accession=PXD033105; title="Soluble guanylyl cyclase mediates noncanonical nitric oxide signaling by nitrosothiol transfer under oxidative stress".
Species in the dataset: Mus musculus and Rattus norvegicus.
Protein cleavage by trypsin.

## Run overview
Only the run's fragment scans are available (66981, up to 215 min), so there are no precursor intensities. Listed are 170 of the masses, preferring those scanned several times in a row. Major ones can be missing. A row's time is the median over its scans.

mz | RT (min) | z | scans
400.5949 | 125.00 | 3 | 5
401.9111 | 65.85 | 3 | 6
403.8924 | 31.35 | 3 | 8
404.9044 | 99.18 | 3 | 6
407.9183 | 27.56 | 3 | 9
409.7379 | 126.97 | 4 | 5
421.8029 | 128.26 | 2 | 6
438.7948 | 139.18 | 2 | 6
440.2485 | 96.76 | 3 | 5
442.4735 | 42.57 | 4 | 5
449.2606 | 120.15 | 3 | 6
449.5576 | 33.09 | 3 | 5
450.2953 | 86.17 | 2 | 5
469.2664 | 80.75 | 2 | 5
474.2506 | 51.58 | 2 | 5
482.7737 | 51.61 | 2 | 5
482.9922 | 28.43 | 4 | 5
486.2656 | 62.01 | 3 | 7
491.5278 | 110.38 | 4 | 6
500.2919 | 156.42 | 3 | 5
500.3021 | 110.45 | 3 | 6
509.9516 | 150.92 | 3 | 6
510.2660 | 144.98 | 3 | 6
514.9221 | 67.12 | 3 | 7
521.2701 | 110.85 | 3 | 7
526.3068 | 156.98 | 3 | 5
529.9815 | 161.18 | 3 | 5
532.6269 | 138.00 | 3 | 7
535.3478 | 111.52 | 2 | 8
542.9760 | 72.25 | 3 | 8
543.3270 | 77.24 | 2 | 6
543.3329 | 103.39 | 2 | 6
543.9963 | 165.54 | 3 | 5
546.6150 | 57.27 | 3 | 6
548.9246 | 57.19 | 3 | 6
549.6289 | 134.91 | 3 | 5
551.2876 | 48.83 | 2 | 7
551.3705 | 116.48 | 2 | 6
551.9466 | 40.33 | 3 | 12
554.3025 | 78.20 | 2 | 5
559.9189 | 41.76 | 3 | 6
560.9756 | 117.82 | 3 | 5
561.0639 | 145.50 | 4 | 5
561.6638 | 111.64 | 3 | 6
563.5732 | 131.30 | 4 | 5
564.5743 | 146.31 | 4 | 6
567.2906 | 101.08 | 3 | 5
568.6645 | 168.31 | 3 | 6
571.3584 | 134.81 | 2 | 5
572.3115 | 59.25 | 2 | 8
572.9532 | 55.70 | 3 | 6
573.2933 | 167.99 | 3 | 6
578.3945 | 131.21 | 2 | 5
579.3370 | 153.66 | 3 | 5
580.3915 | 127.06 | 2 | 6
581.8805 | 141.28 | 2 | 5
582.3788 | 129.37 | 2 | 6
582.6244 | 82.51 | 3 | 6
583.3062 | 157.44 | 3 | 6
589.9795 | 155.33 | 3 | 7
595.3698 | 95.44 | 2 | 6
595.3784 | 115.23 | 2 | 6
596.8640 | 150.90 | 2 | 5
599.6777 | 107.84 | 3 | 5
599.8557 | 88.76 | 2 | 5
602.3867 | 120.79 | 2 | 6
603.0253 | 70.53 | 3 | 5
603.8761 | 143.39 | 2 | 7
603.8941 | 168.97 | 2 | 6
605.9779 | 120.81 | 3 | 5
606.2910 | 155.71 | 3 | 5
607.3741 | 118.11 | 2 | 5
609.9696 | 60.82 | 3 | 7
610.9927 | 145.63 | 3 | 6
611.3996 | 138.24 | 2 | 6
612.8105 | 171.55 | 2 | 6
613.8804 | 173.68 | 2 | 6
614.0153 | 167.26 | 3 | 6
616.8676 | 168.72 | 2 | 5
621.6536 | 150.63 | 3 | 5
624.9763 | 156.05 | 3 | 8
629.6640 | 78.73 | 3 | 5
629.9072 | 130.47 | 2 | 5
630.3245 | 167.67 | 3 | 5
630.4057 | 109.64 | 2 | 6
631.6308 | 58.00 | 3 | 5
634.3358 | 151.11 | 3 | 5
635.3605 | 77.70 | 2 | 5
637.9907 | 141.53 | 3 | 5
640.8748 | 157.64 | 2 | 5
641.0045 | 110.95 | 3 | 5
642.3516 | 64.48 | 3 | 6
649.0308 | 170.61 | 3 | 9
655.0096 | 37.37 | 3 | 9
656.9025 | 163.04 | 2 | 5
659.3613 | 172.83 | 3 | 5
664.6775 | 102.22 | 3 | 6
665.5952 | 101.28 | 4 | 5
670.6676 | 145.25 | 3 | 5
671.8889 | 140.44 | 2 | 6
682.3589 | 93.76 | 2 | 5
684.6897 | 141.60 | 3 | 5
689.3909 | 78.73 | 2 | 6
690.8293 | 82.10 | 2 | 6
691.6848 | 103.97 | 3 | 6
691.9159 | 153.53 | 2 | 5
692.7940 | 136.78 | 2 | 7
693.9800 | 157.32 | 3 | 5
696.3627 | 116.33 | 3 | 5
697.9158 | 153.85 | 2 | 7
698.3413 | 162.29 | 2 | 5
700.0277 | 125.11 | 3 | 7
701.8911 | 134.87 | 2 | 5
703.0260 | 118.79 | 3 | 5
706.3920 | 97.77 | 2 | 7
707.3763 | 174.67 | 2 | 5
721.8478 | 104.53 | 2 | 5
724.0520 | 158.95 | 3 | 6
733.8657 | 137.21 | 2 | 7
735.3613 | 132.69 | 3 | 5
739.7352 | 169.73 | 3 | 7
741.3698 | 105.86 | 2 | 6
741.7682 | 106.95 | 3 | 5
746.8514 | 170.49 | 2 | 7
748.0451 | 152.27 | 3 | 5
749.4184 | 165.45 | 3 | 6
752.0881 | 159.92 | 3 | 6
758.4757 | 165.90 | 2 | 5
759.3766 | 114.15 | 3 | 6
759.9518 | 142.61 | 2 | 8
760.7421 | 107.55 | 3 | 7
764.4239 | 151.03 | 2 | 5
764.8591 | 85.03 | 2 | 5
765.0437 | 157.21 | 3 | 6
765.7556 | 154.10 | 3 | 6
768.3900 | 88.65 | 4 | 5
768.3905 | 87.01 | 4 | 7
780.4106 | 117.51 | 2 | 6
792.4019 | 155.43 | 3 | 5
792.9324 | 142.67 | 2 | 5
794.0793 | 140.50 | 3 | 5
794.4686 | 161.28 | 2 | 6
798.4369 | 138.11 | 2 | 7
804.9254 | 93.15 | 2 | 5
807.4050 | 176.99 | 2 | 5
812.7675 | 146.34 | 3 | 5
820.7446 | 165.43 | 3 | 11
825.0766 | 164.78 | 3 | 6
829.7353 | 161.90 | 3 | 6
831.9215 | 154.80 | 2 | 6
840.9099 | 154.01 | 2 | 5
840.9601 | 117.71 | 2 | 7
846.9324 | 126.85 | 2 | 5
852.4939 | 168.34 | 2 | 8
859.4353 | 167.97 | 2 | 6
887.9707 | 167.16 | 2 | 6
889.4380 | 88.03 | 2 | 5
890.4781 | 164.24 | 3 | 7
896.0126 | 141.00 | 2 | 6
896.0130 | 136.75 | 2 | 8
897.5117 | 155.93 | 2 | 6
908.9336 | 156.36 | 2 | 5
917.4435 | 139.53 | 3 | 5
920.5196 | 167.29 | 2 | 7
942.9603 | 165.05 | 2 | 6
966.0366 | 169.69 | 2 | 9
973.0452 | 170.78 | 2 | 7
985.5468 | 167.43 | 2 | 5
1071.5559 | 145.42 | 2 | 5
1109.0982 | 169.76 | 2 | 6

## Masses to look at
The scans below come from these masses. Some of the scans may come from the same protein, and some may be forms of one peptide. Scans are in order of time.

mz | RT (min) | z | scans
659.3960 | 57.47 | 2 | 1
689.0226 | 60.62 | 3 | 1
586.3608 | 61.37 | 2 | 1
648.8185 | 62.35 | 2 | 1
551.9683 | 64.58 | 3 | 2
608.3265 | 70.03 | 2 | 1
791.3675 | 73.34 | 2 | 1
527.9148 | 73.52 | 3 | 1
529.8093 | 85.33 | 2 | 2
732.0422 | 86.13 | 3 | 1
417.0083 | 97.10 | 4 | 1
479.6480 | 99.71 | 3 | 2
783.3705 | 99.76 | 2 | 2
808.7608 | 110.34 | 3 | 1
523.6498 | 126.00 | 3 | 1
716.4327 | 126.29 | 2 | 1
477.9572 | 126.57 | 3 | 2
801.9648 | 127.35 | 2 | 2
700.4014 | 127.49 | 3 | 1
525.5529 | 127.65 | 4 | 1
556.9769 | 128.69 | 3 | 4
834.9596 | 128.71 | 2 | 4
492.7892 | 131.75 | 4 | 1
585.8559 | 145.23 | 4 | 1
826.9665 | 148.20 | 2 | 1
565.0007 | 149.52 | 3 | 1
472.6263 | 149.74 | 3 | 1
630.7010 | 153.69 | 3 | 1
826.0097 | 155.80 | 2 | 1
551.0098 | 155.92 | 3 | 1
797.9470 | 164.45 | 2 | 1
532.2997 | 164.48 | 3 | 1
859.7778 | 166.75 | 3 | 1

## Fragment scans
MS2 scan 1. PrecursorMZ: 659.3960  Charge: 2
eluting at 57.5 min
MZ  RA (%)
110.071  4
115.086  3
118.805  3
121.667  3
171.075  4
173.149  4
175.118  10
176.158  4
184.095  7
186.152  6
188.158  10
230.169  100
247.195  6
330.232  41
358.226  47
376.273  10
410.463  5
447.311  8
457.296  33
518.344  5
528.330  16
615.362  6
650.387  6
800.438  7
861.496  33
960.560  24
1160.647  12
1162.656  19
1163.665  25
Possible sequences:
- [+229.1629]-QVASGQAAK[+229.1629]	very high, 99%
Protein: Microtubule-associated protein 6 (Map6, Q63560, Rattus norvegicus)
Interpreted peaks:
| m/z | ion |
|---|---|
| 230.17 | whole tag |
| 330.23 | a1+ |
| 358.23 | b1+ |
| 376.27 | y1+ |
| 447.31 | y2+ |
| 457.30 | b2+ |
| 518.34 | y3+ |
| 528.33 | b3+ |
| 615.36 | b4+ |
| 650.39 | p-H2O++ |
| 800.44 | b6+ |
| 861.50 | y7+ |
| 960.56 | y8+ |

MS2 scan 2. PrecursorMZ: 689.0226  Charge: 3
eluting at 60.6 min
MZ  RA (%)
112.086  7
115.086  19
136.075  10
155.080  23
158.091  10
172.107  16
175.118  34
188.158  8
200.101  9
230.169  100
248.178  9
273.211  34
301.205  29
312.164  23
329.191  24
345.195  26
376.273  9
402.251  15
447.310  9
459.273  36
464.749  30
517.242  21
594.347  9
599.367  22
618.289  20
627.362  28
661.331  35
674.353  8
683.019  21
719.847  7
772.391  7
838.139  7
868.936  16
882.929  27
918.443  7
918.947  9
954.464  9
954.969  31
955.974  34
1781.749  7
Possible sequences:
- [+229.1629]-ATGPAPGPSGDRETAAAPGR	high, 90%
Protein: Microtubule-associated protein 6 (Map6, Q63560, Rattus norvegicus)
Interpreted peaks:
| m/z | ion |
|---|---|
| 112.09 | Imm-R-NH3 |
| 155.08 | internal-GP |
| 158.09 | y1-NH3+ |
| 175.12 | y1+ |
| 230.17 | whole tag |
| 273.21 | a1+ |
| 301.21 | b1+ |
| 312.16 | y3-NH3+ |
| 329.19 | y3+ |
| 402.25 | b2+ |
| 459.27 | b3+ |
| 464.75 | y9++ |
| 599.37 | a5+ |
| 627.36 | b5+ |
| 683.02 | p-H2O+++ |
| 719.85 | y15++ |
| 772.39 | y8+ |
| 868.94 | b17++ |
| 882.93 | y19++ |

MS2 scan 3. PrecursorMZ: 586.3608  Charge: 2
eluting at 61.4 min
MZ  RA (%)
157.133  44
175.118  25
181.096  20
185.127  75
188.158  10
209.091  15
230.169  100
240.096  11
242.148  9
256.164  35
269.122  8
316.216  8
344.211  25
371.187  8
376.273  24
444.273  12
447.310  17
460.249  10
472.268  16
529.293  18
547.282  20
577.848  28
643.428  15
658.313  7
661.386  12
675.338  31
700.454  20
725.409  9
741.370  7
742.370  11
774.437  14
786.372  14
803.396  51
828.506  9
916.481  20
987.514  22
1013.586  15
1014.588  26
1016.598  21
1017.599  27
Possible sequences:
- [+229.1629]-NQGPVAK[+229.1629]	very high, 99%
Protein: Microtubule-associated protein 6 (Map6, Q63560, Rattus norvegicus)
Interpreted peaks:
| m/z | ion |
|---|---|
| 230.17 | whole tag |
| 316.22 | a1+ |
| 344.21 | b1+ |
| 376.27 | y1+ |
| 444.27 | a2+ |
| 447.31 | y2+ |
| 472.27 | b2+ |
| 529.29 | b3+ |
| 577.85 | p-NH3++ |
| 643.43 | y4+ |
| 700.45 | y5+ |
| 725.41 | b5+ |
| 828.51 | y6+ |

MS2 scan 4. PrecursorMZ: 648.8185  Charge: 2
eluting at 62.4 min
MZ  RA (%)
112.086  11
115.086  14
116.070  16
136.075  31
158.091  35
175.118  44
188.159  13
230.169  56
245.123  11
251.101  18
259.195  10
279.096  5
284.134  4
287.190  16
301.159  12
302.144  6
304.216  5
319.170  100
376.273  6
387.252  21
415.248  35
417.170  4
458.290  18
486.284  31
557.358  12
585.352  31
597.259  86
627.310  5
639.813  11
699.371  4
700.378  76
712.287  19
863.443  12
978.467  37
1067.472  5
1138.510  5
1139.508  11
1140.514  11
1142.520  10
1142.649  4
Possible sequences:
- [+229.1629]-GQAVDYDGSR	very high, 99%
Protein: Protein disulfide-isomerase A4 (Pdia4, P38659, Rattus norvegicus)
Interpreted peaks:
| m/z | ion |
|---|---|
| 112.09 | Imm-R-NH3 |
| 136.08 | Imm-Y |
| 158.09 | y1-NH3+ |
| 175.12 | y1+ |
| 230.17 | whole tag |
| 245.12 | y2-NH3+ |
| 251.10 | internal-DY-CO |
| 259.20 | a1+ |
| 279.10 | internal-DY |
| 287.19 | b1+ |
| 301.16 | y3-H2O+ |
| 302.14 | y3-NH3+ |
| 319.17 | y3+ |
| 387.25 | a2+ |
| 415.25 | b2+ |
| 417.17 | y4-NH3+ |
| 458.29 | a3+ |
| 486.28 | b3+ |
| 557.36 | a4+ |
| 585.35 | b4+ |
| 597.26 | y5+ |
| 639.81 | p-H2O++ |
| 700.38 | b5+ |
| 712.29 | y6+ |
| 863.44 | b6+ |
| 978.47 | b7+ |

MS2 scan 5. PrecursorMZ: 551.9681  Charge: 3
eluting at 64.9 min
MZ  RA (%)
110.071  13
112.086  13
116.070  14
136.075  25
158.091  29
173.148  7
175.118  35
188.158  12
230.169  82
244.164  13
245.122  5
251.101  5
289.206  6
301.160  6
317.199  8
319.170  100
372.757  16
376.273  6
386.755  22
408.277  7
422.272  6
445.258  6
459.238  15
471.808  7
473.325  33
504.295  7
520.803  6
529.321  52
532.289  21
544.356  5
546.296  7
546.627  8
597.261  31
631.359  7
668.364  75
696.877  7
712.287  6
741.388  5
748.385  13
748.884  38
Relative to scan 4, this peptide measures about 357.26 Da heavier. Recurring here: scan 4's y1+, y3+, y5+ and y6+.
Possible sequences:
- [+229.1629]-K[+229.1629]GQAVDYDGSR	very high, 99%
Protein: Protein disulfide-isomerase A4 (Pdia4, P38659, Rattus norvegicus)
Interpreted peaks:
| m/z | ion |
|---|---|
| 112.09 | Imm-R-NH3 |
| 136.08 | Imm-Y |
| 158.09 | y1-NH3+ |
| 175.12 | y1+ |
| 230.17 | whole tag |
| 245.12 | y2-NH3+ |
| 301.16 | y3-H2O+ |
| 319.17 | y3+ |
| 386.76 | b3++ |
| 422.27 | b4++ |
| 471.81 | b5++ |
| 520.80 | b6-NH3++ |
| 529.32 | b6++ |
| 546.30 | p-NH3+++ |
| 546.63 | p-NH3+++ isotope |
| 597.26 | y5+ |
| 668.36 | b8++ |
| 696.88 | b9++ |
| 712.29 | y6+ |

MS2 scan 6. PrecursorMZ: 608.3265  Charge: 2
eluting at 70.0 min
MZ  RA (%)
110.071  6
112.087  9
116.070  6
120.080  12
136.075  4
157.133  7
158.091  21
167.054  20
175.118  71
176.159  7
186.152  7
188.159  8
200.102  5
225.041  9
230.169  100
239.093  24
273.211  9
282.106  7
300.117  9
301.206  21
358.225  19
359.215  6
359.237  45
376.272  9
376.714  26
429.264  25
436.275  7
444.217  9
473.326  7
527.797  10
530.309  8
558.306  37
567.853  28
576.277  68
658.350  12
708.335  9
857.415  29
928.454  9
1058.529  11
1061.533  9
Possible sequences:
- [+229.1629]-AGAEPSDAIR	very high, 99%
Protein: Pachytene checkpoint protein 2 homolog (Trip13, Q5XHZ9, Rattus norvegicus)
Interpreted peaks:
| m/z | ion |
|---|---|
| 112.09 | Imm-R-NH3 |
| 158.09 | y1-NH3+ |
| 175.12 | y1+ |
| 230.17 | whole tag |
| 273.21 | a1+ |
| 282.11 | internal-PSD-H2O |
| 300.12 | internal-PSD |
| 301.21 | b1+ |
| 358.23 | b2+ |
| 359.24 | y3+ |
| 429.26 | b3+ |
| 530.31 | a4+ |
| 558.31 | b4+ |
| 658.35 | y6+ |
| 857.42 | b7+ |
| 928.45 | b8+ |

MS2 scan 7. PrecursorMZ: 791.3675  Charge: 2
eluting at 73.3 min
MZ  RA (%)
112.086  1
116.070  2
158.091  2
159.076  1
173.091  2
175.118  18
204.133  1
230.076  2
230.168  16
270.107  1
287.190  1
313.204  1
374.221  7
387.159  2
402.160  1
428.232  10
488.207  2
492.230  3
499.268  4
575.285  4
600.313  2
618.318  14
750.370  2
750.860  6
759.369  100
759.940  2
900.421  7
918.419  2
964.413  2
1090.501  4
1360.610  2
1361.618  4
Possible sequences:
- [+229.1629]-M[+15.9949]DATANDITNDR	high, 90%
Protein: Protein disulfide-isomerase A4 (Pdia4, P38659, Rattus norvegicus)
Interpreted peaks:
| m/z | ion |
|---|---|
| 112.09 | Imm-R-NH3 |
| 158.09 | y1-NH3+ |
| 175.12 | y1+ |
| 230.17 | whole tag |
| 387.16 | y3-NH3+ |
| 402.16 | internal-TAND |
| 428.23 | b2-CH4SO+ |
| 488.21 | y4-NH3+ |
| 492.23 | b2+ |
| 499.27 | b3-CH4SO+ |
| 600.31 | y5-H2O+ |
| 618.32 | y5+ |
| 759.37 | p-CH4SO++ |
| 900.42 | y8-H2O+ |
| 918.42 | y8+ |
| 964.41 | b7+ |
| 1090.50 | y10+ |

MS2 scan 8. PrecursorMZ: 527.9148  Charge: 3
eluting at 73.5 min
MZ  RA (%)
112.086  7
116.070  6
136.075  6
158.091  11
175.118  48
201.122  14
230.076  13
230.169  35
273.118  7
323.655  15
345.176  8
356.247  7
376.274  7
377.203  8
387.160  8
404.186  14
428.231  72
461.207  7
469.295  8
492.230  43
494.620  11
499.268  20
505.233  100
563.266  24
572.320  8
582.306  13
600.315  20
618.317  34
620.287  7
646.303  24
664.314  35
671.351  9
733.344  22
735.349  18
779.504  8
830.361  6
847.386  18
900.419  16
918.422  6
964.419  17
Same neutral mass as scan 7, at another charge and at about the same time. The peaks in common include that scan's b2+, b7+, y1+, y5+ and y8+.
Possible sequences:
- [+229.1629]-M[+15.9949]DATANDITNDR	very high, 99%
Protein: Protein disulfide-isomerase A4 (Pdia4, P38659, Rattus norvegicus)
Interpreted peaks:
| m/z | ion |
|---|---|
| 112.09 | Imm-R-NH3 |
| 158.09 | y1-NH3+ |
| 175.12 | y1+ |
| 230.08 | internal-ND |
| 230.17 | whole tag |
| 273.12 | y2-NH3+ |
| 377.20 | b1+ |
| 387.16 | y3-NH3+ |
| 404.19 | y3+ |
| 428.23 | b2-CH4SO+ |
| 492.23 | b2+ |
| 499.27 | b3-CH4SO+ |
| 505.23 | y4+ |
| 563.27 | b3+ |
| 600.32 | b4-CH4SO+ |
| 618.32 | y5+ |
| 646.30 | b4-H2O+ |
| 664.31 | b4+ |
| 671.35 | b5-CH4SO+ |
| 733.34 | y6+ |
| 735.35 | b5+ |
| 830.36 | y7-NH3+ |
| 847.39 | y7+ |
| 900.42 | y8-H2O+ |
| 918.42 | y8+ |
| 964.42 | b7+ |

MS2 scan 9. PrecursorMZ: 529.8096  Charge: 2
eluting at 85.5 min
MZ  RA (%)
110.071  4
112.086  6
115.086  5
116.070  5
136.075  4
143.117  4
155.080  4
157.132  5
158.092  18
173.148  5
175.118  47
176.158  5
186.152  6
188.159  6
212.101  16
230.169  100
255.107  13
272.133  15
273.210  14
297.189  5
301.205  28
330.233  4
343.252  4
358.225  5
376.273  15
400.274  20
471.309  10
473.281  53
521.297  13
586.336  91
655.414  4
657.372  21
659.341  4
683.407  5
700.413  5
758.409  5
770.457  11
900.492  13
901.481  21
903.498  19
Possible sequences:
- [+229.1629]-AVADALNR	very high, 99%
Protein: Microtubule-associated protein 6 (Map6, Q63560, Rattus norvegicus)
Interpreted peaks:
| m/z | ion |
|---|---|
| 112.09 | Imm-R-NH3 |
| 158.09 | y1-NH3+ |
| 175.12 | y1+ |
| 230.17 | whole tag |
| 272.13 | y2-NH3+ |
| 273.21 | a1+ |
| 301.21 | b1+ |
| 400.27 | b2+ |
| 471.31 | b3+ |
| 473.28 | y4+ |
| 521.30 | p-NH3++ |
| 586.34 | b4+ |
| 657.37 | b5+ |
| 659.34 | y6+ |
| 758.41 | y7+ |
| 770.46 | b6+ |

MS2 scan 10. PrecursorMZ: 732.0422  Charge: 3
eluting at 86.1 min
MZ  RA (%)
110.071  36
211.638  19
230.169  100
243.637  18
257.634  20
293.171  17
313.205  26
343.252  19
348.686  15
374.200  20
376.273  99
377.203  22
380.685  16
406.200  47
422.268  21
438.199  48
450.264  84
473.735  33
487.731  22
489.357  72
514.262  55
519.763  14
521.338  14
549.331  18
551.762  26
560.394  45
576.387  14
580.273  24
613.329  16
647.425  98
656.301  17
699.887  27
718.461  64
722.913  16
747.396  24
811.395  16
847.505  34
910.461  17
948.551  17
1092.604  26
Possible sequences:
- [+229.1629]-M[+15.9949]HVM[+15.9949]DVQGSTEASAIK[+229.1629]	very high, 99%
Protein: Protein disulfide-isomerase A4 (Pdia4, P38659, Rattus norvegicus)
Interpreted peaks:
| m/z | ion |
|---|---|
| 110.07 | Imm-H |
| 230.17 | whole tag |
| 257.63 | b2++ |
| 376.27 | y1+ |
| 377.20 | b1+ |
| 380.69 | b4++ |
| 438.20 | b5++ |
| 450.26 | b2-CH4SO+ |
| 487.73 | b6++ |
| 489.36 | y2+ |
| 514.26 | b2+ |
| 549.33 | b3-CH4SO+ |
| 551.76 | b7++ |
| 560.39 | y3+ |
| 580.27 | b8++ |
| 613.33 | b3+ |
| 647.43 | y4+ |
| 718.46 | y5+ |
| 811.40 | b5-CH4SO+ |
| 847.51 | y6+ |
| 910.46 | b6-CH4SO+ |
| 948.55 | y7+ |
| 1092.60 | y9+ |

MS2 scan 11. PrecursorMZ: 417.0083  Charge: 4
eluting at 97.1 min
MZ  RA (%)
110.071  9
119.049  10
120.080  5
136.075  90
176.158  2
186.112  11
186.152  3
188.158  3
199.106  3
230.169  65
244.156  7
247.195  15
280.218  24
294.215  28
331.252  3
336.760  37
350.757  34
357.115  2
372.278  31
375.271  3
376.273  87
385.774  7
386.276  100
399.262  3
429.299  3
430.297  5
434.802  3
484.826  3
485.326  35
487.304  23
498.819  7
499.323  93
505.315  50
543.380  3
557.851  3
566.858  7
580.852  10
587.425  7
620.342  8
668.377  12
Possible sequences:
- [+229.1629]-K[+229.1629]LAPEYEK[+229.1629]	very high, 99%
Protein: Protein disulfide-isomerase A4 (Pdia4, P38659, Rattus norvegicus)
Interpreted peaks:
| m/z | ion |
|---|---|
| 136.08 | Imm-Y |
| 230.17 | whole tag |
| 244.16 | y2-H2O++ |
| 294.22 | b1++ |
| 350.76 | b2++ |
| 376.27 | y1+ |
| 386.28 | b3++ |
| 434.80 | b4++ |
| 487.30 | y2-H2O+ |
| 499.32 | b5++ |
| 505.32 | y2+ |
| 580.85 | b6++ |
| 587.43 | b1+ |
| 668.38 | y3+ |

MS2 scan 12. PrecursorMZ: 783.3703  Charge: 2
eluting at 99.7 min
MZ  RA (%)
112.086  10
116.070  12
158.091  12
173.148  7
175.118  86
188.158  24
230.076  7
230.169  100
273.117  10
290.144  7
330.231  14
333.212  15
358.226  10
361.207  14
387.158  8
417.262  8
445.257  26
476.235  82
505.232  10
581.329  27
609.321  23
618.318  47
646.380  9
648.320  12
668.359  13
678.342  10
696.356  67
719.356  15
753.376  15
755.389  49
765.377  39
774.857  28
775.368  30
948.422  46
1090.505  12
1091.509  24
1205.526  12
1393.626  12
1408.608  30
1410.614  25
Against scan 7, the neutral mass is about 15.99 Da lighter. Recurring here: that scan's y1+, y5+ and y10+. Moved by the same mass: that scan's b2+ to 476.24, b7+ to 948.42.
Possible sequences:
- [+229.1629]-MDATANDITNDR	very high, 99%
Protein: Protein disulfide-isomerase A4 (Pdia4, P38659, Rattus norvegicus)
Interpreted peaks:
| m/z | ion |
|---|---|
| 112.09 | Imm-R-NH3 |
| 158.09 | y1-NH3+ |
| 175.12 | y1+ |
| 230.08 | internal-ND |
| 230.17 | whole tag |
| 273.12 | y2-NH3+ |
| 290.14 | y2+ |
| 333.21 | a1+ |
| 361.21 | b1+ |
| 387.16 | y3-NH3+ |
| 476.24 | b2+ |
| 505.23 | y4+ |
| 618.32 | y5+ |
| 648.32 | b4+ |
| 719.36 | b5+ |
| 774.86 | p-NH3++ |
| 948.42 | b7+ |
| 1090.51 | y10+ |
| 1205.53 | y11+ |

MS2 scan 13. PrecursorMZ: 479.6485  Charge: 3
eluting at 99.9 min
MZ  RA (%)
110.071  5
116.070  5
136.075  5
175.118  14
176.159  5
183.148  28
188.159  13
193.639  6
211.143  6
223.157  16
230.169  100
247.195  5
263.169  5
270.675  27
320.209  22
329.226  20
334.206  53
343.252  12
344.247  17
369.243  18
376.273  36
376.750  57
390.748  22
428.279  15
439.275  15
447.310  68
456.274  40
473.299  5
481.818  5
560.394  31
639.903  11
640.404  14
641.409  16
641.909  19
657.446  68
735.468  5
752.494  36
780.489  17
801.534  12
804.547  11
Possible sequences:
- [+229.1629]-RSPPIPLAK[+229.1629]	very high, 99%
Protein: Protein disulfide-isomerase A4 (Pdia4, P38659, Rattus norvegicus)
Interpreted peaks:
| m/z | ion |
|---|---|
| 183.15 | internal-PI-CO |
| 193.64 | b1++ |
| 211.14 | internal-PI |
| 230.17 | whole tag |
| 329.23 | y4++ |
| 334.21 | b4++ |
| 376.27 | y1+ |
| 390.75 | b5++ |
| 439.28 | b6++ |
| 447.31 | y2+ |
| 456.27 | b2-NH3+ |
| 473.30 | b2+ |
| 560.39 | y3+ |
| 657.45 | y4+ |
| 752.49 | a5+ |
| 780.49 | b5+ |

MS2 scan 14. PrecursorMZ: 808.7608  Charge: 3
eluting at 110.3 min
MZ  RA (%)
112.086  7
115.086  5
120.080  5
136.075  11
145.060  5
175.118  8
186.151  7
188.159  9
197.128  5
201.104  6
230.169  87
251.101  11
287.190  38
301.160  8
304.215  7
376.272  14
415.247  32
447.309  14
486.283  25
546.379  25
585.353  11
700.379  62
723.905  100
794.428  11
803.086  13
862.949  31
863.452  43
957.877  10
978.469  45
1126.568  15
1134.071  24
Relative to scan 4, the neutral mass is about 1127.64 Da heavier. Shared peaks include scan 4's b1+, b2+, b3+, b4+, b5+ and b7+.
Possible sequences:
- [+229.1629]-GQAVDYDGSRTQEEIVAK[+229.1629]	very high, 99%
Protein: Protein disulfide-isomerase A4 (Pdia4, P38659, Rattus norvegicus)
Interpreted peaks:
| m/z | ion |
|---|---|
| 112.09 | Imm-R-NH3 |
| 136.08 | Imm-Y |
| 145.06 | internal-GS |
| 230.17 | whole tag |
| 287.19 | b1+ |
| 301.16 | internal-GSR |
| 376.27 | y1+ |
| 415.25 | b2+ |
| 447.31 | y2+ |
| 486.28 | b3+ |
| 546.38 | y3+ |
| 585.35 | b4+ |
| 700.38 | b5+ |
| 723.91 | y11++ |
| 803.09 | p-NH3+++ |
| 862.95 | y13++ |
| 863.45 | y13++ isotope |
| 978.47 | b7+ |

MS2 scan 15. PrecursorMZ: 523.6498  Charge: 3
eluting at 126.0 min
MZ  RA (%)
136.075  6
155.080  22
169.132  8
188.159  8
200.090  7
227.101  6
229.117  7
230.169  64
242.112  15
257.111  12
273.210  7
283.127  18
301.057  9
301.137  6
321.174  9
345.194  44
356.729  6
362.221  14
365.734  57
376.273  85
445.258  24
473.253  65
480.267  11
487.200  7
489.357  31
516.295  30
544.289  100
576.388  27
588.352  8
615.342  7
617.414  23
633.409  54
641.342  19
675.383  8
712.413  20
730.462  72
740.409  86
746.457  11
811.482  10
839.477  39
Possible sequences:
- [+229.1629]-DQAPVVPGSLK[+229.1629]	very high, 99%
Protein: Microtubule-associated protein 6 (Map6, Q63560, Rattus norvegicus)
Interpreted peaks:
| m/z | ion |
|---|---|
| 155.08 | internal-PG |
| 230.17 | whole tag |
| 242.11 | internal-PGS |
| 345.19 | b1+ |
| 356.73 | y5-H2O++ |
| 365.73 | y5++ |
| 376.27 | y1+ |
| 445.26 | a2+ |
| 473.25 | b2+ |
| 489.36 | y2+ |
| 516.30 | a3+ |
| 544.29 | b3+ |
| 576.39 | y3+ |
| 633.41 | y4+ |
| 641.34 | b4+ |
| 712.41 | a5+ |
| 730.46 | y5+ |
| 740.41 | b5+ |
| 811.48 | a6+ |
| 839.48 | b6+ |

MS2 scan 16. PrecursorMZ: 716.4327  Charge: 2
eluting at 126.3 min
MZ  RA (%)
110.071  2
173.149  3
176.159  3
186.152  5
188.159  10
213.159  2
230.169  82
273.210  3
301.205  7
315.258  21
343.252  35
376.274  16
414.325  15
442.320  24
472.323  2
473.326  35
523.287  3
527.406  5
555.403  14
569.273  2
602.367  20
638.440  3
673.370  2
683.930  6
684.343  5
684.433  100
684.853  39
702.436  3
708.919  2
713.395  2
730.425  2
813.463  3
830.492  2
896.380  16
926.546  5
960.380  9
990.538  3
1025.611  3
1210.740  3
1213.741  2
Possible sequences:
- [+229.1629]-LVLM[+15.9949]QPEK[+229.1629]	very high, 99%
Protein: Protein disulfide-isomerase A4 (Pdia4, P38659, Rattus norvegicus)
Interpreted peaks:
| m/z | ion |
|---|---|
| 213.16 | internal-VL |
| 230.17 | whole tag |
| 315.26 | a1+ |
| 343.25 | b1+ |
| 376.27 | y1+ |
| 414.33 | a2+ |
| 442.32 | b2+ |
| 527.41 | a3+ |
| 555.40 | b3+ |
| 602.37 | y3+ |
| 638.44 | b4-CH4SO+ |
| 684.43 | b4-H2O+ |
| 702.44 | b4+ |
| 713.40 | y4-NH3+ |
| 730.43 | y4+ |
| 813.46 | b5-NH3+ |
| 830.49 | b5+ |
| 926.55 | y6-CH4SO+ |
| 990.54 | y6+ |
| 1025.61 | y7-CH4SO+ |

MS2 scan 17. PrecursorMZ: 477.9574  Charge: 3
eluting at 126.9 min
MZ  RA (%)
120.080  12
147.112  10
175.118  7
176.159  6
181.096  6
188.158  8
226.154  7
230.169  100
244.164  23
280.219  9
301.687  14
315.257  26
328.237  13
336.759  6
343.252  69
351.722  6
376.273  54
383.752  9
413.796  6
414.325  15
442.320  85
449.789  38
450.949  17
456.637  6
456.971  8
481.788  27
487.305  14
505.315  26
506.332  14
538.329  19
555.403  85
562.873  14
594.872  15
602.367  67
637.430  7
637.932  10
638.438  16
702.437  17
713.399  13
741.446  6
Same neutral mass as scan 16, at another charge. The peaks in common include scan 16's b1+, b2+, b3+, b4+, y1+ and y3+.
Possible sequences:
- [+229.1629]-LVLM[+15.9949]QPEK[+229.1629]	very high, 99%
Protein: Protein disulfide-isomerase A4 (Pdia4, P38659, Rattus norvegicus)
Interpreted peaks:
| m/z | ion |
|---|---|
| 230.17 | whole tag |
| 301.69 | y3++ |
| 315.26 | a1+ |
| 343.25 | b1+ |
| 376.27 | y1+ |
| 414.33 | a2+ |
| 442.32 | b2+ |
| 487.31 | y2-H2O+ |
| 505.32 | y2+ |
| 555.40 | b3+ |
| 602.37 | y3+ |
| 638.44 | b4-CH4SO+ |
| 702.44 | b4+ |
| 713.40 | y4-NH3+ |

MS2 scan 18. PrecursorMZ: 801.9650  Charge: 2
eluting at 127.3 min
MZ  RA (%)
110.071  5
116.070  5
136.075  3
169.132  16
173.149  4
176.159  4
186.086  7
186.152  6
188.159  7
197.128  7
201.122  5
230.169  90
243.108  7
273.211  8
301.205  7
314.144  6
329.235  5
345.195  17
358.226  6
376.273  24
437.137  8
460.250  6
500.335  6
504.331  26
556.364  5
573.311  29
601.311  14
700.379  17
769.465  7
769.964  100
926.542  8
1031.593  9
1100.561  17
Possible sequences:
- [+229.1629]-DQGAVLLGPM[+15.9949]K[+229.1629]	very high, 99%
Protein: Microtubule-associated protein 6 (Map6, Q63560, Rattus norvegicus)
Interpreted peaks:
| m/z | ion |
|---|---|
| 230.17 | whole tag |
| 345.20 | b1+ |
| 376.27 | y1+ |
| 556.36 | y3-CH4SO+ |
| 601.31 | b4+ |
| 700.38 | b5+ |
| 769.96 | p-CH4SO++ |
| 926.54 | b7+ |

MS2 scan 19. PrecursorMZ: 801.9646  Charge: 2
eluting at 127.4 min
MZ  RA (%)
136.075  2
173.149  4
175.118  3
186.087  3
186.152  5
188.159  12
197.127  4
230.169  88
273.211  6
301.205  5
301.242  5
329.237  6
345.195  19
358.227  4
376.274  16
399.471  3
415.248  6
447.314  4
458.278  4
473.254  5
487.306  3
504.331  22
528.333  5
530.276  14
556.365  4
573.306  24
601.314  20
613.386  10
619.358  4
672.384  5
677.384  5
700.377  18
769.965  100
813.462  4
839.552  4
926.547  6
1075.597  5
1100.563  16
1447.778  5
Same precursor as scan 18 and at about the same time. Recurring here: scan 18's b1+, b4+, b5+, b7+ and y1+.
Possible sequences:
- [+229.1629]-DQGAVLLGPM[+15.9949]K[+229.1629]	very high, 99%
Protein: Microtubule-associated protein 6 (Map6, Q63560, Rattus norvegicus)
Interpreted peaks:
| m/z | ion |
|---|---|
| 230.17 | whole tag |
| 345.20 | b1+ |
| 376.27 | y1+ |
| 473.25 | b2+ |
| 530.28 | b3+ |
| 556.37 | y3-CH4SO+ |
| 601.31 | b4+ |
| 613.39 | y4-CH4SO+ |
| 672.38 | a5+ |
| 677.38 | y4+ |
| 700.38 | b5+ |
| 769.97 | p-CH4SO++ |
| 813.46 | b6+ |
| 839.55 | y6-CH4SO+ |
| 926.55 | b7+ |

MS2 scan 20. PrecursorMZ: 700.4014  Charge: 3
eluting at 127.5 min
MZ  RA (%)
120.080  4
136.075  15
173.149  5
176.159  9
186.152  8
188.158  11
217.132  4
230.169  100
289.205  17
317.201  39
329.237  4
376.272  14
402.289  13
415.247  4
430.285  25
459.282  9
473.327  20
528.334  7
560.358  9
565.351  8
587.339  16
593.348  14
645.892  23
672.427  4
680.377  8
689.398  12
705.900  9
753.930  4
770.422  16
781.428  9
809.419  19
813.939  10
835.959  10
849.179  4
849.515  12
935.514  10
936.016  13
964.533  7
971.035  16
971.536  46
Possible sequences:
- [+229.1629]-SLYSEPFK[+229.1629]ESPK[+229.1629]	very high, 99%
Protein: Microtubule-associated protein 6 (Map6, Q63560, Rattus norvegicus)
Interpreted peaks:
| m/z | ion |
|---|---|
| 120.08 | Imm-F |
| 136.08 | Imm-Y |
| 230.17 | whole tag |
| 289.21 | a1+ |
| 317.20 | b1+ |
| 376.27 | y1+ |
| 402.29 | a2+ |
| 430.29 | b2+ |
| 473.33 | y2+ |
| 560.36 | y3+ |
| 565.35 | a3+ |
| 593.35 | b3+ |
| 645.89 | y7++ |
| 680.38 | b4+ |
| 689.40 | y4+ |
| 705.90 | b8++ |
| 753.93 | y9++ |
| 770.42 | b9++ |
| 781.43 | a5+ |
| 809.42 | b5+ |
| 813.94 | b10++ |

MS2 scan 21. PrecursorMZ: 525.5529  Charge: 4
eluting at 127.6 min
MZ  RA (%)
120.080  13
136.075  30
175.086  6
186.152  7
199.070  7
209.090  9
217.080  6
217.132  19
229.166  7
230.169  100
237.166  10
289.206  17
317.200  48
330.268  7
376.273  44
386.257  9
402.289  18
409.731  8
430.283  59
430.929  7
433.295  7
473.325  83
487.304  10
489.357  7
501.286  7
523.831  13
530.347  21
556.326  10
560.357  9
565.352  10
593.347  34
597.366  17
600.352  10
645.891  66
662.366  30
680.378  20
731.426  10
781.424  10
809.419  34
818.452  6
Same neutral mass as scan 20, in a different charge state and at about the same time. Recurring here: scan 20's b2+, b3+, b4+, b5+, y1+, y2+, y3+ and y7++.
Possible sequences:
- [+229.1629]-SLYSEPFK[+229.1629]ESPK[+229.1629]	very high, 99%
Protein: Microtubule-associated protein 6 (Map6, Q63560, Rattus norvegicus)
Interpreted peaks:
| m/z | ion |
|---|---|
| 120.08 | Imm-F |
| 136.08 | Imm-Y |
| 199.07 | internal-SE-H2O |
| 217.08 | internal-SE |
| 230.17 | whole tag |
| 237.17 | y2++ |
| 289.21 | a1+ |
| 317.20 | b1+ |
| 376.27 | y1+ |
| 402.29 | a2+ |
| 430.28 | b2+ |
| 430.93 | y7+++ |
| 473.33 | y2+ |
| 487.30 | internal-K[+229.1629]E |
| 523.83 | y5++ |
| 560.36 | y3+ |
| 565.35 | a3+ |
| 593.35 | b3+ |
| 597.37 | y6++ |
| 645.89 | y7++ |
| 662.37 | b4-H2O+ |
| 680.38 | b4+ |
| 731.43 | internal-EPFK[+229.1629] |
| 781.42 | a5+ |
| 809.42 | b5+ |
| 818.45 | internal-PFK[+229.1629]ES |

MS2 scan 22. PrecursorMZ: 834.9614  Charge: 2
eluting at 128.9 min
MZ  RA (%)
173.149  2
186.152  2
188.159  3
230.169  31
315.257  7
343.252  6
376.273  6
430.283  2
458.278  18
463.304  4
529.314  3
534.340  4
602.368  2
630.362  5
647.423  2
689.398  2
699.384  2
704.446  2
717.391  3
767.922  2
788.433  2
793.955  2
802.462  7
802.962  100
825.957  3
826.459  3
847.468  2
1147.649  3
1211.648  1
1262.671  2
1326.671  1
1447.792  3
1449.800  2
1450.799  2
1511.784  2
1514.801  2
Possible sequences:
- [+229.1629]-IDATSASM[+15.9949]LASK[+229.1629]	very high, 99%
Protein: Protein disulfide-isomerase A4 (Pdia4, P38659, Rattus norvegicus)
Interpreted peaks:
| m/z | ion |
|---|---|
| 230.17 | whole tag |
| 315.26 | a1+ |
| 343.25 | b1+ |
| 376.27 | y1+ |
| 430.28 | a2+ |
| 458.28 | b2+ |
| 463.30 | y2+ |
| 529.31 | b3+ |
| 534.34 | y3+ |
| 602.37 | a4+ |
| 630.36 | b4+ |
| 647.42 | y4+ |
| 689.40 | a5+ |
| 699.38 | b5-H2O+ |
| 717.39 | b5+ |
| 788.43 | b6+ |
| 802.96 | p-CH4SO++ |
| 825.96 | p-H2O++ |
| 826.46 | p-H2O++ isotope |
| 1147.65 | y10-CH4SO+ |
| 1211.65 | y10+ |
| 1262.67 | y11-CH4SO+ |
| 1326.67 | y11+ |

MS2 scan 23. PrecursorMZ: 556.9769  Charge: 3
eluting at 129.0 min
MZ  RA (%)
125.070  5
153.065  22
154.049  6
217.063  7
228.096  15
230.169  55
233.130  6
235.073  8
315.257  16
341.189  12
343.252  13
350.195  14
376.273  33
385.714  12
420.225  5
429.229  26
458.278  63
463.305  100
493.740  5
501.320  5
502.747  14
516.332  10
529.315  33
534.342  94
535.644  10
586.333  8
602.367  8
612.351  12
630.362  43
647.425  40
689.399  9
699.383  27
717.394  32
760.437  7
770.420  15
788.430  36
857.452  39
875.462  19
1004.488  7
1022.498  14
Same neutral mass as scan 22, at another charge and at about the same time. Shared peaks include scan 22's b3+, b4+, b5+, b6+, y1+, y2+, y3+ and y4+.
Possible sequences:
- [+229.1629]-IDATSASM[+15.9949]LASK[+229.1629]	very high, 99%
Protein: Protein disulfide-isomerase A4 (Pdia4, P38659, Rattus norvegicus)
Interpreted peaks:
| m/z | ion |
|---|---|
| 217.06 | internal-SM[+15.9949]-H2O |
| 230.17 | whole tag |
| 235.07 | internal-SM[+15.9949] |
| 315.26 | a1+ |
| 343.25 | b1+ |
| 376.27 | y1+ |
| 458.28 | b2+ |
| 463.31 | y2+ |
| 501.32 | a3+ |
| 516.33 | y3-H2O+ |
| 529.32 | b3+ |
| 534.34 | y3+ |
| 535.64 | p-CH4SO+++ |
| 602.37 | a4+ |
| 612.35 | b4-H2O+ |
| 630.36 | b4+ |
| 647.43 | y4+ |
| 689.40 | a5+ |
| 699.38 | b5-H2O+ |
| 717.39 | b5+ |
| 760.44 | a6+ |
| 770.42 | b6-H2O+ |
| 788.43 | b6+ |
| 857.45 | b7-H2O+ |
| 875.46 | b7+ |
| 1004.49 | b8-H2O+ |
| 1022.50 | b8+ |

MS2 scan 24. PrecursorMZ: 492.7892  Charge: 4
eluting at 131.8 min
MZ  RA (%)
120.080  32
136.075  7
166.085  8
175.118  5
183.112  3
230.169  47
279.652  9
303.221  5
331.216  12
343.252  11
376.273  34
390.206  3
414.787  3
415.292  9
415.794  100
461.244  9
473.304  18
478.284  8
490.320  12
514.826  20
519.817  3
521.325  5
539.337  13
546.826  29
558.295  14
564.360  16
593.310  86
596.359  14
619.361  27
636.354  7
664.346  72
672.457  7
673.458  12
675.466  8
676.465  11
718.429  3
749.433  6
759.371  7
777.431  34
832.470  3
Possible sequences:
- [+229.1629]-TFDAIVM[+15.9949]DPK[+229.1629]K[+229.1629]	very high, 99%
Protein: Protein disulfide-isomerase A4 (Pdia4, P38659, Rattus norvegicus)
Interpreted peaks:
| m/z | ion |
|---|---|
| 120.08 | Imm-F |
| 230.17 | whole tag |
| 303.22 | a1+ |
| 331.22 | b1+ |
| 376.27 | y1+ |
| 415.79 | y3++ |
| 473.30 | y4++ |
| 478.28 | b2+ |
| 514.83 | y5-CH4SO++ |
| 546.83 | y5++ |
| 564.36 | y6-CH4SO++ |
| 593.31 | b3+ |
| 596.36 | y6++ |
| 636.35 | a4+ |
| 664.35 | b4+ |
| 749.43 | a5+ |
| 777.43 | b5+ |

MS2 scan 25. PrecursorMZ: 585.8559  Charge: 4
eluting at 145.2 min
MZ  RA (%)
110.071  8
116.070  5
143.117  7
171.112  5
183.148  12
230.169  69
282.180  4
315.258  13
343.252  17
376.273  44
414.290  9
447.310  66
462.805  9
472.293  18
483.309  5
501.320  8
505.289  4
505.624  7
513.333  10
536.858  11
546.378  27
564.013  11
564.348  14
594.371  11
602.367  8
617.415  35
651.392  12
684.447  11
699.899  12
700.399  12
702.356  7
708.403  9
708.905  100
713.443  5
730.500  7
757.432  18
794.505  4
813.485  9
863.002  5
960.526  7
Possible sequences:
- [+229.1629]-IASTLK[+229.1629]DNDPPIAVAK[+229.1629]	very high, 99%
Protein: Protein disulfide-isomerase A4 (Pdia4, P38659, Rattus norvegicus)
Interpreted peaks:
| m/z | ion |
|---|---|
| 143.12 | internal-AV-CO |
| 171.11 | internal-AV |
| 230.17 | whole tag |
| 282.18 | internal-PIA |
| 315.26 | a1+ |
| 343.25 | b1+ |
| 376.27 | y1+ |
| 414.29 | b2+ |
| 447.31 | y2+ |
| 462.81 | y7++ |
| 483.31 | b3-H2O+ |
| 501.32 | b3+ |
| 536.86 | b6++ |
| 546.38 | y3+ |
| 594.37 | b7++ |
| 602.37 | b4+ |
| 617.42 | y4+ |
| 651.39 | b8++ |
| 699.90 | b9-H2O++ |
| 700.40 | b9-H2O++ isotope |
| 702.36 | internal-K[+229.1629]DND |
| 708.91 | b9++ |
| 730.50 | y5+ |
| 757.43 | b10++ |
| 813.49 | y11++ |

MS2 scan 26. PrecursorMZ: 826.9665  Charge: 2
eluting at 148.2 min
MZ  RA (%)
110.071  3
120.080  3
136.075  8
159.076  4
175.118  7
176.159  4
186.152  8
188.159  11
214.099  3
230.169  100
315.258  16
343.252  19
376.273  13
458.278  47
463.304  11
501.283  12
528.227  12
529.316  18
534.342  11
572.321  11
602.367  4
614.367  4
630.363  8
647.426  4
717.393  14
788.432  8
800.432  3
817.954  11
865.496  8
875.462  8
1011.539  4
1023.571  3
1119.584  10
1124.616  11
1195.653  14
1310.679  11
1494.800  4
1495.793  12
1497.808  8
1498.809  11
Against scan 22, this peptide measures about 15.99 Da lighter. Recurring here: that scan's b3+, b4+, b5+, b6+, y1+, y2+, y3+ and y4+. Shifted by that mass: that scan's y10+ to 1195.65, y11+ to 1310.68.
Possible sequences:
- [+229.1629]-IDATSASMLASK[+229.1629]	very high, 99%
Protein: Protein disulfide-isomerase A4 (Pdia4, P38659, Rattus norvegicus)
Interpreted peaks:
| m/z | ion |
|---|---|
| 159.08 | internal-SA |
| 230.17 | whole tag |
| 315.26 | a1+ |
| 343.25 | b1+ |
| 376.27 | y1+ |
| 458.28 | b2+ |
| 463.30 | y2+ |
| 529.32 | b3+ |
| 534.34 | y3+ |
| 602.37 | a4+ |
| 630.36 | b4+ |
| 647.43 | y4+ |
| 717.39 | b5+ |
| 788.43 | b6+ |
| 817.95 | p-H2O++ |
| 865.50 | y6+ |
| 875.46 | b7+ |
| 1023.57 | y8+ |
| 1119.58 | b9+ |
| 1124.62 | y9+ |
| 1195.65 | y10+ |
| 1310.68 | y11+ |

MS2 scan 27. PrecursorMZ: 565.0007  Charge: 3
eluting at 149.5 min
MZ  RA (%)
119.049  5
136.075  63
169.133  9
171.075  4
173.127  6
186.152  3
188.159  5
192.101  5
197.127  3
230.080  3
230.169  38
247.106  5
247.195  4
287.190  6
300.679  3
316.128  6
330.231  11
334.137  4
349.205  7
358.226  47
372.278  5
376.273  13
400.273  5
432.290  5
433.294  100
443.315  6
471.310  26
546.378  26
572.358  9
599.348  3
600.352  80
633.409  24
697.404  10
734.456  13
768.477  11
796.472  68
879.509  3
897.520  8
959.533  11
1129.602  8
Possible sequences:
- [+229.1629]-QLEPVYTSLGK[+229.1629]	very high, 99%
Protein: Protein disulfide-isomerase A4 (Pdia4, P38659, Rattus norvegicus)
Interpreted peaks:
| m/z | ion |
|---|---|
| 136.08 | Imm-Y |
| 169.13 | internal-PV-CO |
| 197.13 | internal-PV |
| 230.17 | whole tag |
| 330.23 | a1+ |
| 358.23 | b1+ |
| 376.27 | y1+ |
| 433.29 | y2+ |
| 443.32 | a2+ |
| 471.31 | b2+ |
| 546.38 | y3+ |
| 572.36 | a3+ |
| 600.35 | b3+ |
| 633.41 | y4+ |
| 697.40 | b4+ |
| 734.46 | y5+ |
| 768.48 | a5+ |
| 796.47 | b5+ |
| 879.51 | y6-H2O+ |
| 897.52 | y6+ |
| 959.53 | b6+ |
| 1129.60 | b8-H2O+ |

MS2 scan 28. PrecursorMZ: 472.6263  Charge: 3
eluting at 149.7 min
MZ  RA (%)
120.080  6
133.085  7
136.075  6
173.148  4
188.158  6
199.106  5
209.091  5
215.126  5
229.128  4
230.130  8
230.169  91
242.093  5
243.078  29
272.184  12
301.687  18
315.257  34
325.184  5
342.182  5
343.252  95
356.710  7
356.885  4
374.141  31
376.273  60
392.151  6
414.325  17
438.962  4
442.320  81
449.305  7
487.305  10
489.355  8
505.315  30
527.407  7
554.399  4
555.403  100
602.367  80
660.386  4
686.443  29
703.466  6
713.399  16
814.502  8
Compared with scan 17, the neutral mass is about 15.99 Da lighter. The peaks in common include scan 17's b1+, b2+, b3+, y1+, y2+, y3+ and y3++. Moved by the same mass: scan 17's b4+ to 686.44.
Possible sequences:
- [+229.1629]-LVLMQPEK[+229.1629]	very high, 99%
Protein: Protein disulfide-isomerase A4 (Pdia4, P38659, Rattus norvegicus)
Interpreted peaks:
| m/z | ion |
|---|---|
| 230.17 | whole tag |
| 301.69 | y3++ |
| 315.26 | a1+ |
| 343.25 | b1+ |
| 356.71 | y4-H2O++ |
| 376.27 | y1+ |
| 414.33 | a2+ |
| 442.32 | b2+ |
| 487.31 | y2-H2O+ |
| 505.32 | y2+ |
| 527.41 | a3+ |
| 555.40 | b3+ |
| 602.37 | y3+ |
| 686.44 | b4+ |
| 713.40 | y4-NH3+ |
| 814.50 | b5+ |

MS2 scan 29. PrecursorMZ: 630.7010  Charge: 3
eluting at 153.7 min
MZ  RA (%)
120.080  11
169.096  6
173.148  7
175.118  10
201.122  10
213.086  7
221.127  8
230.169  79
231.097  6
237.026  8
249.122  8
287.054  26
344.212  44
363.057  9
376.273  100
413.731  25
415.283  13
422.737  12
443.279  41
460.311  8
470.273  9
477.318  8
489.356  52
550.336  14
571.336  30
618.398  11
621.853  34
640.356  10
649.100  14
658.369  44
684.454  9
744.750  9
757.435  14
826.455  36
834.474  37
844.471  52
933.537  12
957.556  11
Possible sequences:
- [+229.1629]-NVQSVSIVDTELK[+229.1629]	very high, 99%
Protein: Pachytene checkpoint protein 2 homolog (Trip13, Q5XHZ9, Rattus norvegicus)
Interpreted peaks:
| m/z | ion |
|---|---|
| 201.12 | internal-SI |
| 213.09 | internal-TE-H2O |
| 230.17 | whole tag |
| 231.10 | internal-TE |
| 344.21 | b1+ |
| 376.27 | y1+ |
| 415.28 | a2+ |
| 443.28 | b2+ |
| 489.36 | y2+ |
| 571.34 | b3+ |
| 618.40 | y3+ |
| 640.36 | b4-H2O+ |
| 658.37 | b4+ |
| 757.44 | b5+ |
| 826.46 | b6-H2O+ |
| 834.47 | y5+ |
| 844.47 | b6+ |
| 933.54 | y6+ |
| 957.56 | b7+ |

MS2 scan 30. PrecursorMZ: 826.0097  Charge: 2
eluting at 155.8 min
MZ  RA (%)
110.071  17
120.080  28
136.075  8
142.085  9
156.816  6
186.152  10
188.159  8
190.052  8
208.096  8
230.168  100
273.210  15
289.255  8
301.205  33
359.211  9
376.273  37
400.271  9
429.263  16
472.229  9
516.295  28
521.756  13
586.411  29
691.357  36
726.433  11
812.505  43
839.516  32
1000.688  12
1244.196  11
Possible sequences:
- [+229.1629]-AQSPLLPEPLK[+229.1629]	very high, 99%
Protein: Microtubule-associated protein 6 (Map6, Q63560, Rattus norvegicus)
Interpreted peaks:
| m/z | ion |
|---|---|
| 230.17 | whole tag |
| 273.21 | a1+ |
| 301.21 | b1+ |
| 376.27 | y1+ |
| 429.26 | b2+ |
| 516.30 | b3+ |
| 586.41 | y3+ |
| 726.43 | b5+ |
| 812.51 | y5+ |
| 839.52 | b6+ |

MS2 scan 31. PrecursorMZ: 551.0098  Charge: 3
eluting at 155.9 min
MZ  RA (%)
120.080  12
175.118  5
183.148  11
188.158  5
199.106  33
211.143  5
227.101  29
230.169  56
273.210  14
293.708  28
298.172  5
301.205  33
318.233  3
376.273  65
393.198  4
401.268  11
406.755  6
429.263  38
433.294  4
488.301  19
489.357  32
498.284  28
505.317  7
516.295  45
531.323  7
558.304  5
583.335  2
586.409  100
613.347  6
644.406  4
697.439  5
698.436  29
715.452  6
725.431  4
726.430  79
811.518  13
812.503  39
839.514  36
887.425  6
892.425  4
Same neutral mass as scan 30, at another charge and at about the same time. The peaks in common include scan 30's b1+, b2+, b3+, b5+, b6+, y1+, y3+ and y5+.
Possible sequences:
- [+229.1629]-AQSPLLPEPLK[+229.1629]	very high, 99%
Protein: Microtubule-associated protein 6 (Map6, Q63560, Rattus norvegicus)
Interpreted peaks:
| m/z | ion |
|---|---|
| 183.15 | internal-PL-CO |
| 199.11 | internal-PE-CO |
| 211.14 | internal-PL |
| 227.10 | internal-PE |
| 230.17 | whole tag |
| 273.21 | a1+ |
| 293.71 | y3++ |
| 298.17 | internal-SPL |
| 301.21 | b1+ |
| 376.27 | y1+ |
| 401.27 | a2+ |
| 406.76 | y5++ |
| 429.26 | b2+ |
| 488.30 | a3+ |
| 489.36 | y2+ |
| 498.28 | b3-H2O+ |
| 516.30 | b3+ |
| 586.41 | y3+ |
| 613.35 | b4+ |
| 697.44 | y4-H2O+ |
| 698.44 | a5+ |
| 715.45 | y4+ |
| 726.43 | b5+ |
| 811.52 | a6+ |
| 812.50 | y5+ |
| 839.51 | b6+ |

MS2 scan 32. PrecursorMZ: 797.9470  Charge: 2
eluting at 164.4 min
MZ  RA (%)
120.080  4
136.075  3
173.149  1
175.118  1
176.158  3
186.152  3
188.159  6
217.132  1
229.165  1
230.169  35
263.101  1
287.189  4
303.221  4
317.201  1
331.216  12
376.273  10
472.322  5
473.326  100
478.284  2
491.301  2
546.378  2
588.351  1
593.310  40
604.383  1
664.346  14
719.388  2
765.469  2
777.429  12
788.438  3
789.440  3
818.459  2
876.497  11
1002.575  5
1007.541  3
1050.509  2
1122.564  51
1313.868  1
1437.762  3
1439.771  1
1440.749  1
Compared with scan 24, this peptide measures about 373.25 Da lighter. The peaks in common include that scan's b1+, b2+, b3+, b4+, b5+ and y1+.
Possible sequences:
- [+229.1629]-TFDAIVMDPK[+229.1629]	very high, 99%
Protein: Protein disulfide-isomerase A4 (Pdia4, P38659, Rattus norvegicus)
Interpreted peaks:
| m/z | ion |
|---|---|
| 120.08 | Imm-F |
| 230.17 | whole tag |
| 263.10 | internal-FD |
| 303.22 | a1+ |
| 331.22 | b1+ |
| 376.27 | y1+ |
| 473.33 | y2+ |
| 478.28 | b2+ |
| 588.35 | y3+ |
| 593.31 | b3+ |
| 664.35 | b4+ |
| 719.39 | y4+ |
| 777.43 | b5+ |
| 818.46 | y5+ |
| 876.50 | b6+ |
| 1002.58 | y7+ |
| 1007.54 | b7+ |
| 1122.56 | b8+ |

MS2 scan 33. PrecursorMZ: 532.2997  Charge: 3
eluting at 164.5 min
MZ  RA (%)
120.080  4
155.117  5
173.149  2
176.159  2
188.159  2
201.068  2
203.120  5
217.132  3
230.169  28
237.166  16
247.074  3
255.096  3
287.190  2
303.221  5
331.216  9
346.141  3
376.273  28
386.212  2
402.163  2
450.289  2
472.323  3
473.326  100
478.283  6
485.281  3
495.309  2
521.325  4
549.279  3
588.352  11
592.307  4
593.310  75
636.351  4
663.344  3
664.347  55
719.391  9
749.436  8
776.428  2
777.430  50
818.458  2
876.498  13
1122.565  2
The same neutral mass as scan 32, at another charge and at about the same time. The peaks in common include scan 32's b5+, b6+, b8+, y1+, y2+, y3+, y4+ and y5+.
Possible sequences:
- [+229.1629]-TFDAIVMDPK[+229.1629]	very high, 99%
Protein: Protein disulfide-isomerase A4 (Pdia4, P38659, Rattus norvegicus)
Interpreted peaks:
| m/z | ion |
|---|---|
| 120.08 | Imm-F |
| 230.17 | whole tag |
| 237.17 | y2++ |
| 247.07 | internal-MD |
| 303.22 | a1+ |
| 331.22 | b1+ |
| 346.14 | internal-VMD |
| 376.27 | y1+ |
| 450.29 | a2+ |
| 473.33 | y2+ |
| 478.28 | b2+ |
| 588.35 | y3+ |
| 593.31 | b3+ |
| 636.35 | a4+ |
| 664.35 | b4+ |
| 719.39 | y4+ |
| 749.44 | a5+ |
| 777.43 | b5+ |
| 818.46 | y5+ |
| 876.50 | b6+ |
| 1122.57 | b8+ |

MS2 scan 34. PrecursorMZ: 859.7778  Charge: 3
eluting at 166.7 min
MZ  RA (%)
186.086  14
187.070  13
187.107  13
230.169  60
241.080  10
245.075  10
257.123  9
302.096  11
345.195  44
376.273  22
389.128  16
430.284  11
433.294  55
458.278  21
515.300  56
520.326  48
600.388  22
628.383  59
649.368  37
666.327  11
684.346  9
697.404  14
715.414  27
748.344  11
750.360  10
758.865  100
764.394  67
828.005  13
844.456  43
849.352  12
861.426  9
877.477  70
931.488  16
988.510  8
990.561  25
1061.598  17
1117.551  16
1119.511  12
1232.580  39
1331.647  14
Possible sequences:
- [+229.1629]-DLGLSESGEDVNAAILDESGK[+229.1629]	very high, 99%
Protein: Protein disulfide-isomerase A4 (Pdia4, P38659, Rattus norvegicus)
Interpreted peaks:
| m/z | ion |
|---|---|
| 186.09 | internal-NA |
| 187.07 | internal-GE |
| 230.17 | whole tag |
| 245.08 | internal-ED |
| 257.12 | internal-NAA |
| 302.10 | internal-GED |
| 345.20 | b1+ |
| 376.27 | y1+ |
| 389.13 | internal-SGED |
| 430.28 | a2+ |
| 433.29 | y2+ |
| 458.28 | b2+ |
| 515.30 | b3+ |
| 520.33 | y3+ |
| 600.39 | a4+ |
| 628.38 | b4+ |
| 649.37 | y4+ |
| 697.40 | b5-H2O+ |
| 715.41 | b5+ |
| 764.39 | y5+ |
| 844.46 | b6+ |
| 877.48 | y6+ |
| 931.49 | b7+ |
| 988.51 | b8+ |
| 990.56 | y7+ |
| 1061.60 | y8+ |
| 1117.55 | b9+ |
| 1232.58 | b10+ |
| 1331.65 | b11+ |

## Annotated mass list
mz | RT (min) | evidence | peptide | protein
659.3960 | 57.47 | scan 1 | [+229.1629]-QVASGQAAK[+229.1629] | Map6
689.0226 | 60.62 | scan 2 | [+229.1629]-ATGPAPGPSGDRETAAAPGR | Map6
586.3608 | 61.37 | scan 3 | [+229.1629]-NQGPVAK[+229.1629] | Map6
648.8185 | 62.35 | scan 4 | [+229.1629]-GQAVDYDGSR | Pdia4
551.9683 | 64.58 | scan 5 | [+229.1629]-K[+229.1629]GQAVDYDGSR | Pdia4
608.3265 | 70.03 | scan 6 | [+229.1629]-AGAEPSDAIR | Trip13
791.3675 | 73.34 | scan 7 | [+229.1629]-M[+15.9949]DATANDITNDR | Pdia4
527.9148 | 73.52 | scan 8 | [+229.1629]-M[+15.9949]DATANDITNDR | Pdia4
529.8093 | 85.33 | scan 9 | [+229.1629]-AVADALNR | Map6
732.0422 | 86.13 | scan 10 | [+229.1629]-M[+15.9949]HVM[+15.9949]DVQGSTEASAIK[+229.1629] | Pdia4
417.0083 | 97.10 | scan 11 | [+229.1629]-K[+229.1629]LAPEYEK[+229.1629] | Pdia4
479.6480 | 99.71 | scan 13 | [+229.1629]-RSPPIPLAK[+229.1629] | Pdia4
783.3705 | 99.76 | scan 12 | [+229.1629]-MDATANDITNDR | Pdia4
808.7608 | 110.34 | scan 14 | [+229.1629]-GQAVDYDGSRTQEEIVAK[+229.1629] | Pdia4
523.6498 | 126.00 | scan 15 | [+229.1629]-DQAPVVPGSLK[+229.1629] | Map6
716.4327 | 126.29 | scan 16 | [+229.1629]-LVLM[+15.9949]QPEK[+229.1629] | Pdia4
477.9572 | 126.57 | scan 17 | [+229.1629]-LVLM[+15.9949]QPEK[+229.1629] | Pdia4
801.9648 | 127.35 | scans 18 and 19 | [+229.1629]-DQGAVLLGPM[+15.9949]K[+229.1629] | Map6
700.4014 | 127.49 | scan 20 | [+229.1629]-SLYSEPFK[+229.1629]ESPK[+229.1629] | Map6
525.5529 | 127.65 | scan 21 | [+229.1629]-SLYSEPFK[+229.1629]ESPK[+229.1629] | Map6
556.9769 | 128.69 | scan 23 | [+229.1629]-IDATSASM[+15.9949]LASK[+229.1629] | Pdia4
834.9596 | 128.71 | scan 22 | [+229.1629]-IDATSASM[+15.9949]LASK[+229.1629] | Pdia4
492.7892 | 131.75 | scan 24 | [+229.1629]-TFDAIVM[+15.9949]DPK[+229.1629]K[+229.1629] | Pdia4
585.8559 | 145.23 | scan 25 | [+229.1629]-IASTLK[+229.1629]DNDPPIAVAK[+229.1629] | Pdia4
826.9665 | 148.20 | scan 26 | [+229.1629]-IDATSASMLASK[+229.1629] | Pdia4
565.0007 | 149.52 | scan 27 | [+229.1629]-QLEPVYTSLGK[+229.1629] | Pdia4
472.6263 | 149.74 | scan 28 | [+229.1629]-LVLMQPEK[+229.1629] | Pdia4
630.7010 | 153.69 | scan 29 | [+229.1629]-NVQSVSIVDTELK[+229.1629] | Trip13
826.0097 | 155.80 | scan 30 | [+229.1629]-AQSPLLPEPLK[+229.1629] | Map6
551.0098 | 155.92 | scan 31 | [+229.1629]-AQSPLLPEPLK[+229.1629] | Map6
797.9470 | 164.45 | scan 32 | [+229.1629]-TFDAIVMDPK[+229.1629] | Pdia4
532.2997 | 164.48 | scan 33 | [+229.1629]-TFDAIVMDPK[+229.1629] | Pdia4
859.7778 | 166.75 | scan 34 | [+229.1629]-DLGLSESGEDVNAAILDESGK[+229.1629] | Pdia4

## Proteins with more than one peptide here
- Scans 1, 2, 3, 9, 15, 18, 19, 20, 21, 30 and 31: 8 peptides of Microtubule-associated protein 6 (Map6, Q63560, Rattus norvegicus). These scans cover residues 78-97, 455-462, 537-548, 576-584, 624-630, 668-678, 690-700 and 734-744 of its 952 residues.
- Scans 4, 5, 7, 8, 10, 11, 12, 13, 14, 16, 17, 22, 23, 24, 25, 26, 27, 28, 32, 33 and 34: 14 peptides of Protein disulfide-isomerase A4 (Pdia4, P38659, Rattus norvegicus). These scans cover residues 102-129, 143-161, 209-216, 224-232, 353-360, 369-384, 462-482, 532-542, 558-568 and 581-592 of its 643 residues.
- Scans 6 and 29: 2 peptides of Pachytene checkpoint protein 2 homolog (Trip13, Q5XHZ9, Rattus norvegicus). These scans cover residues 69-81 and 266-275 of its 432 residues.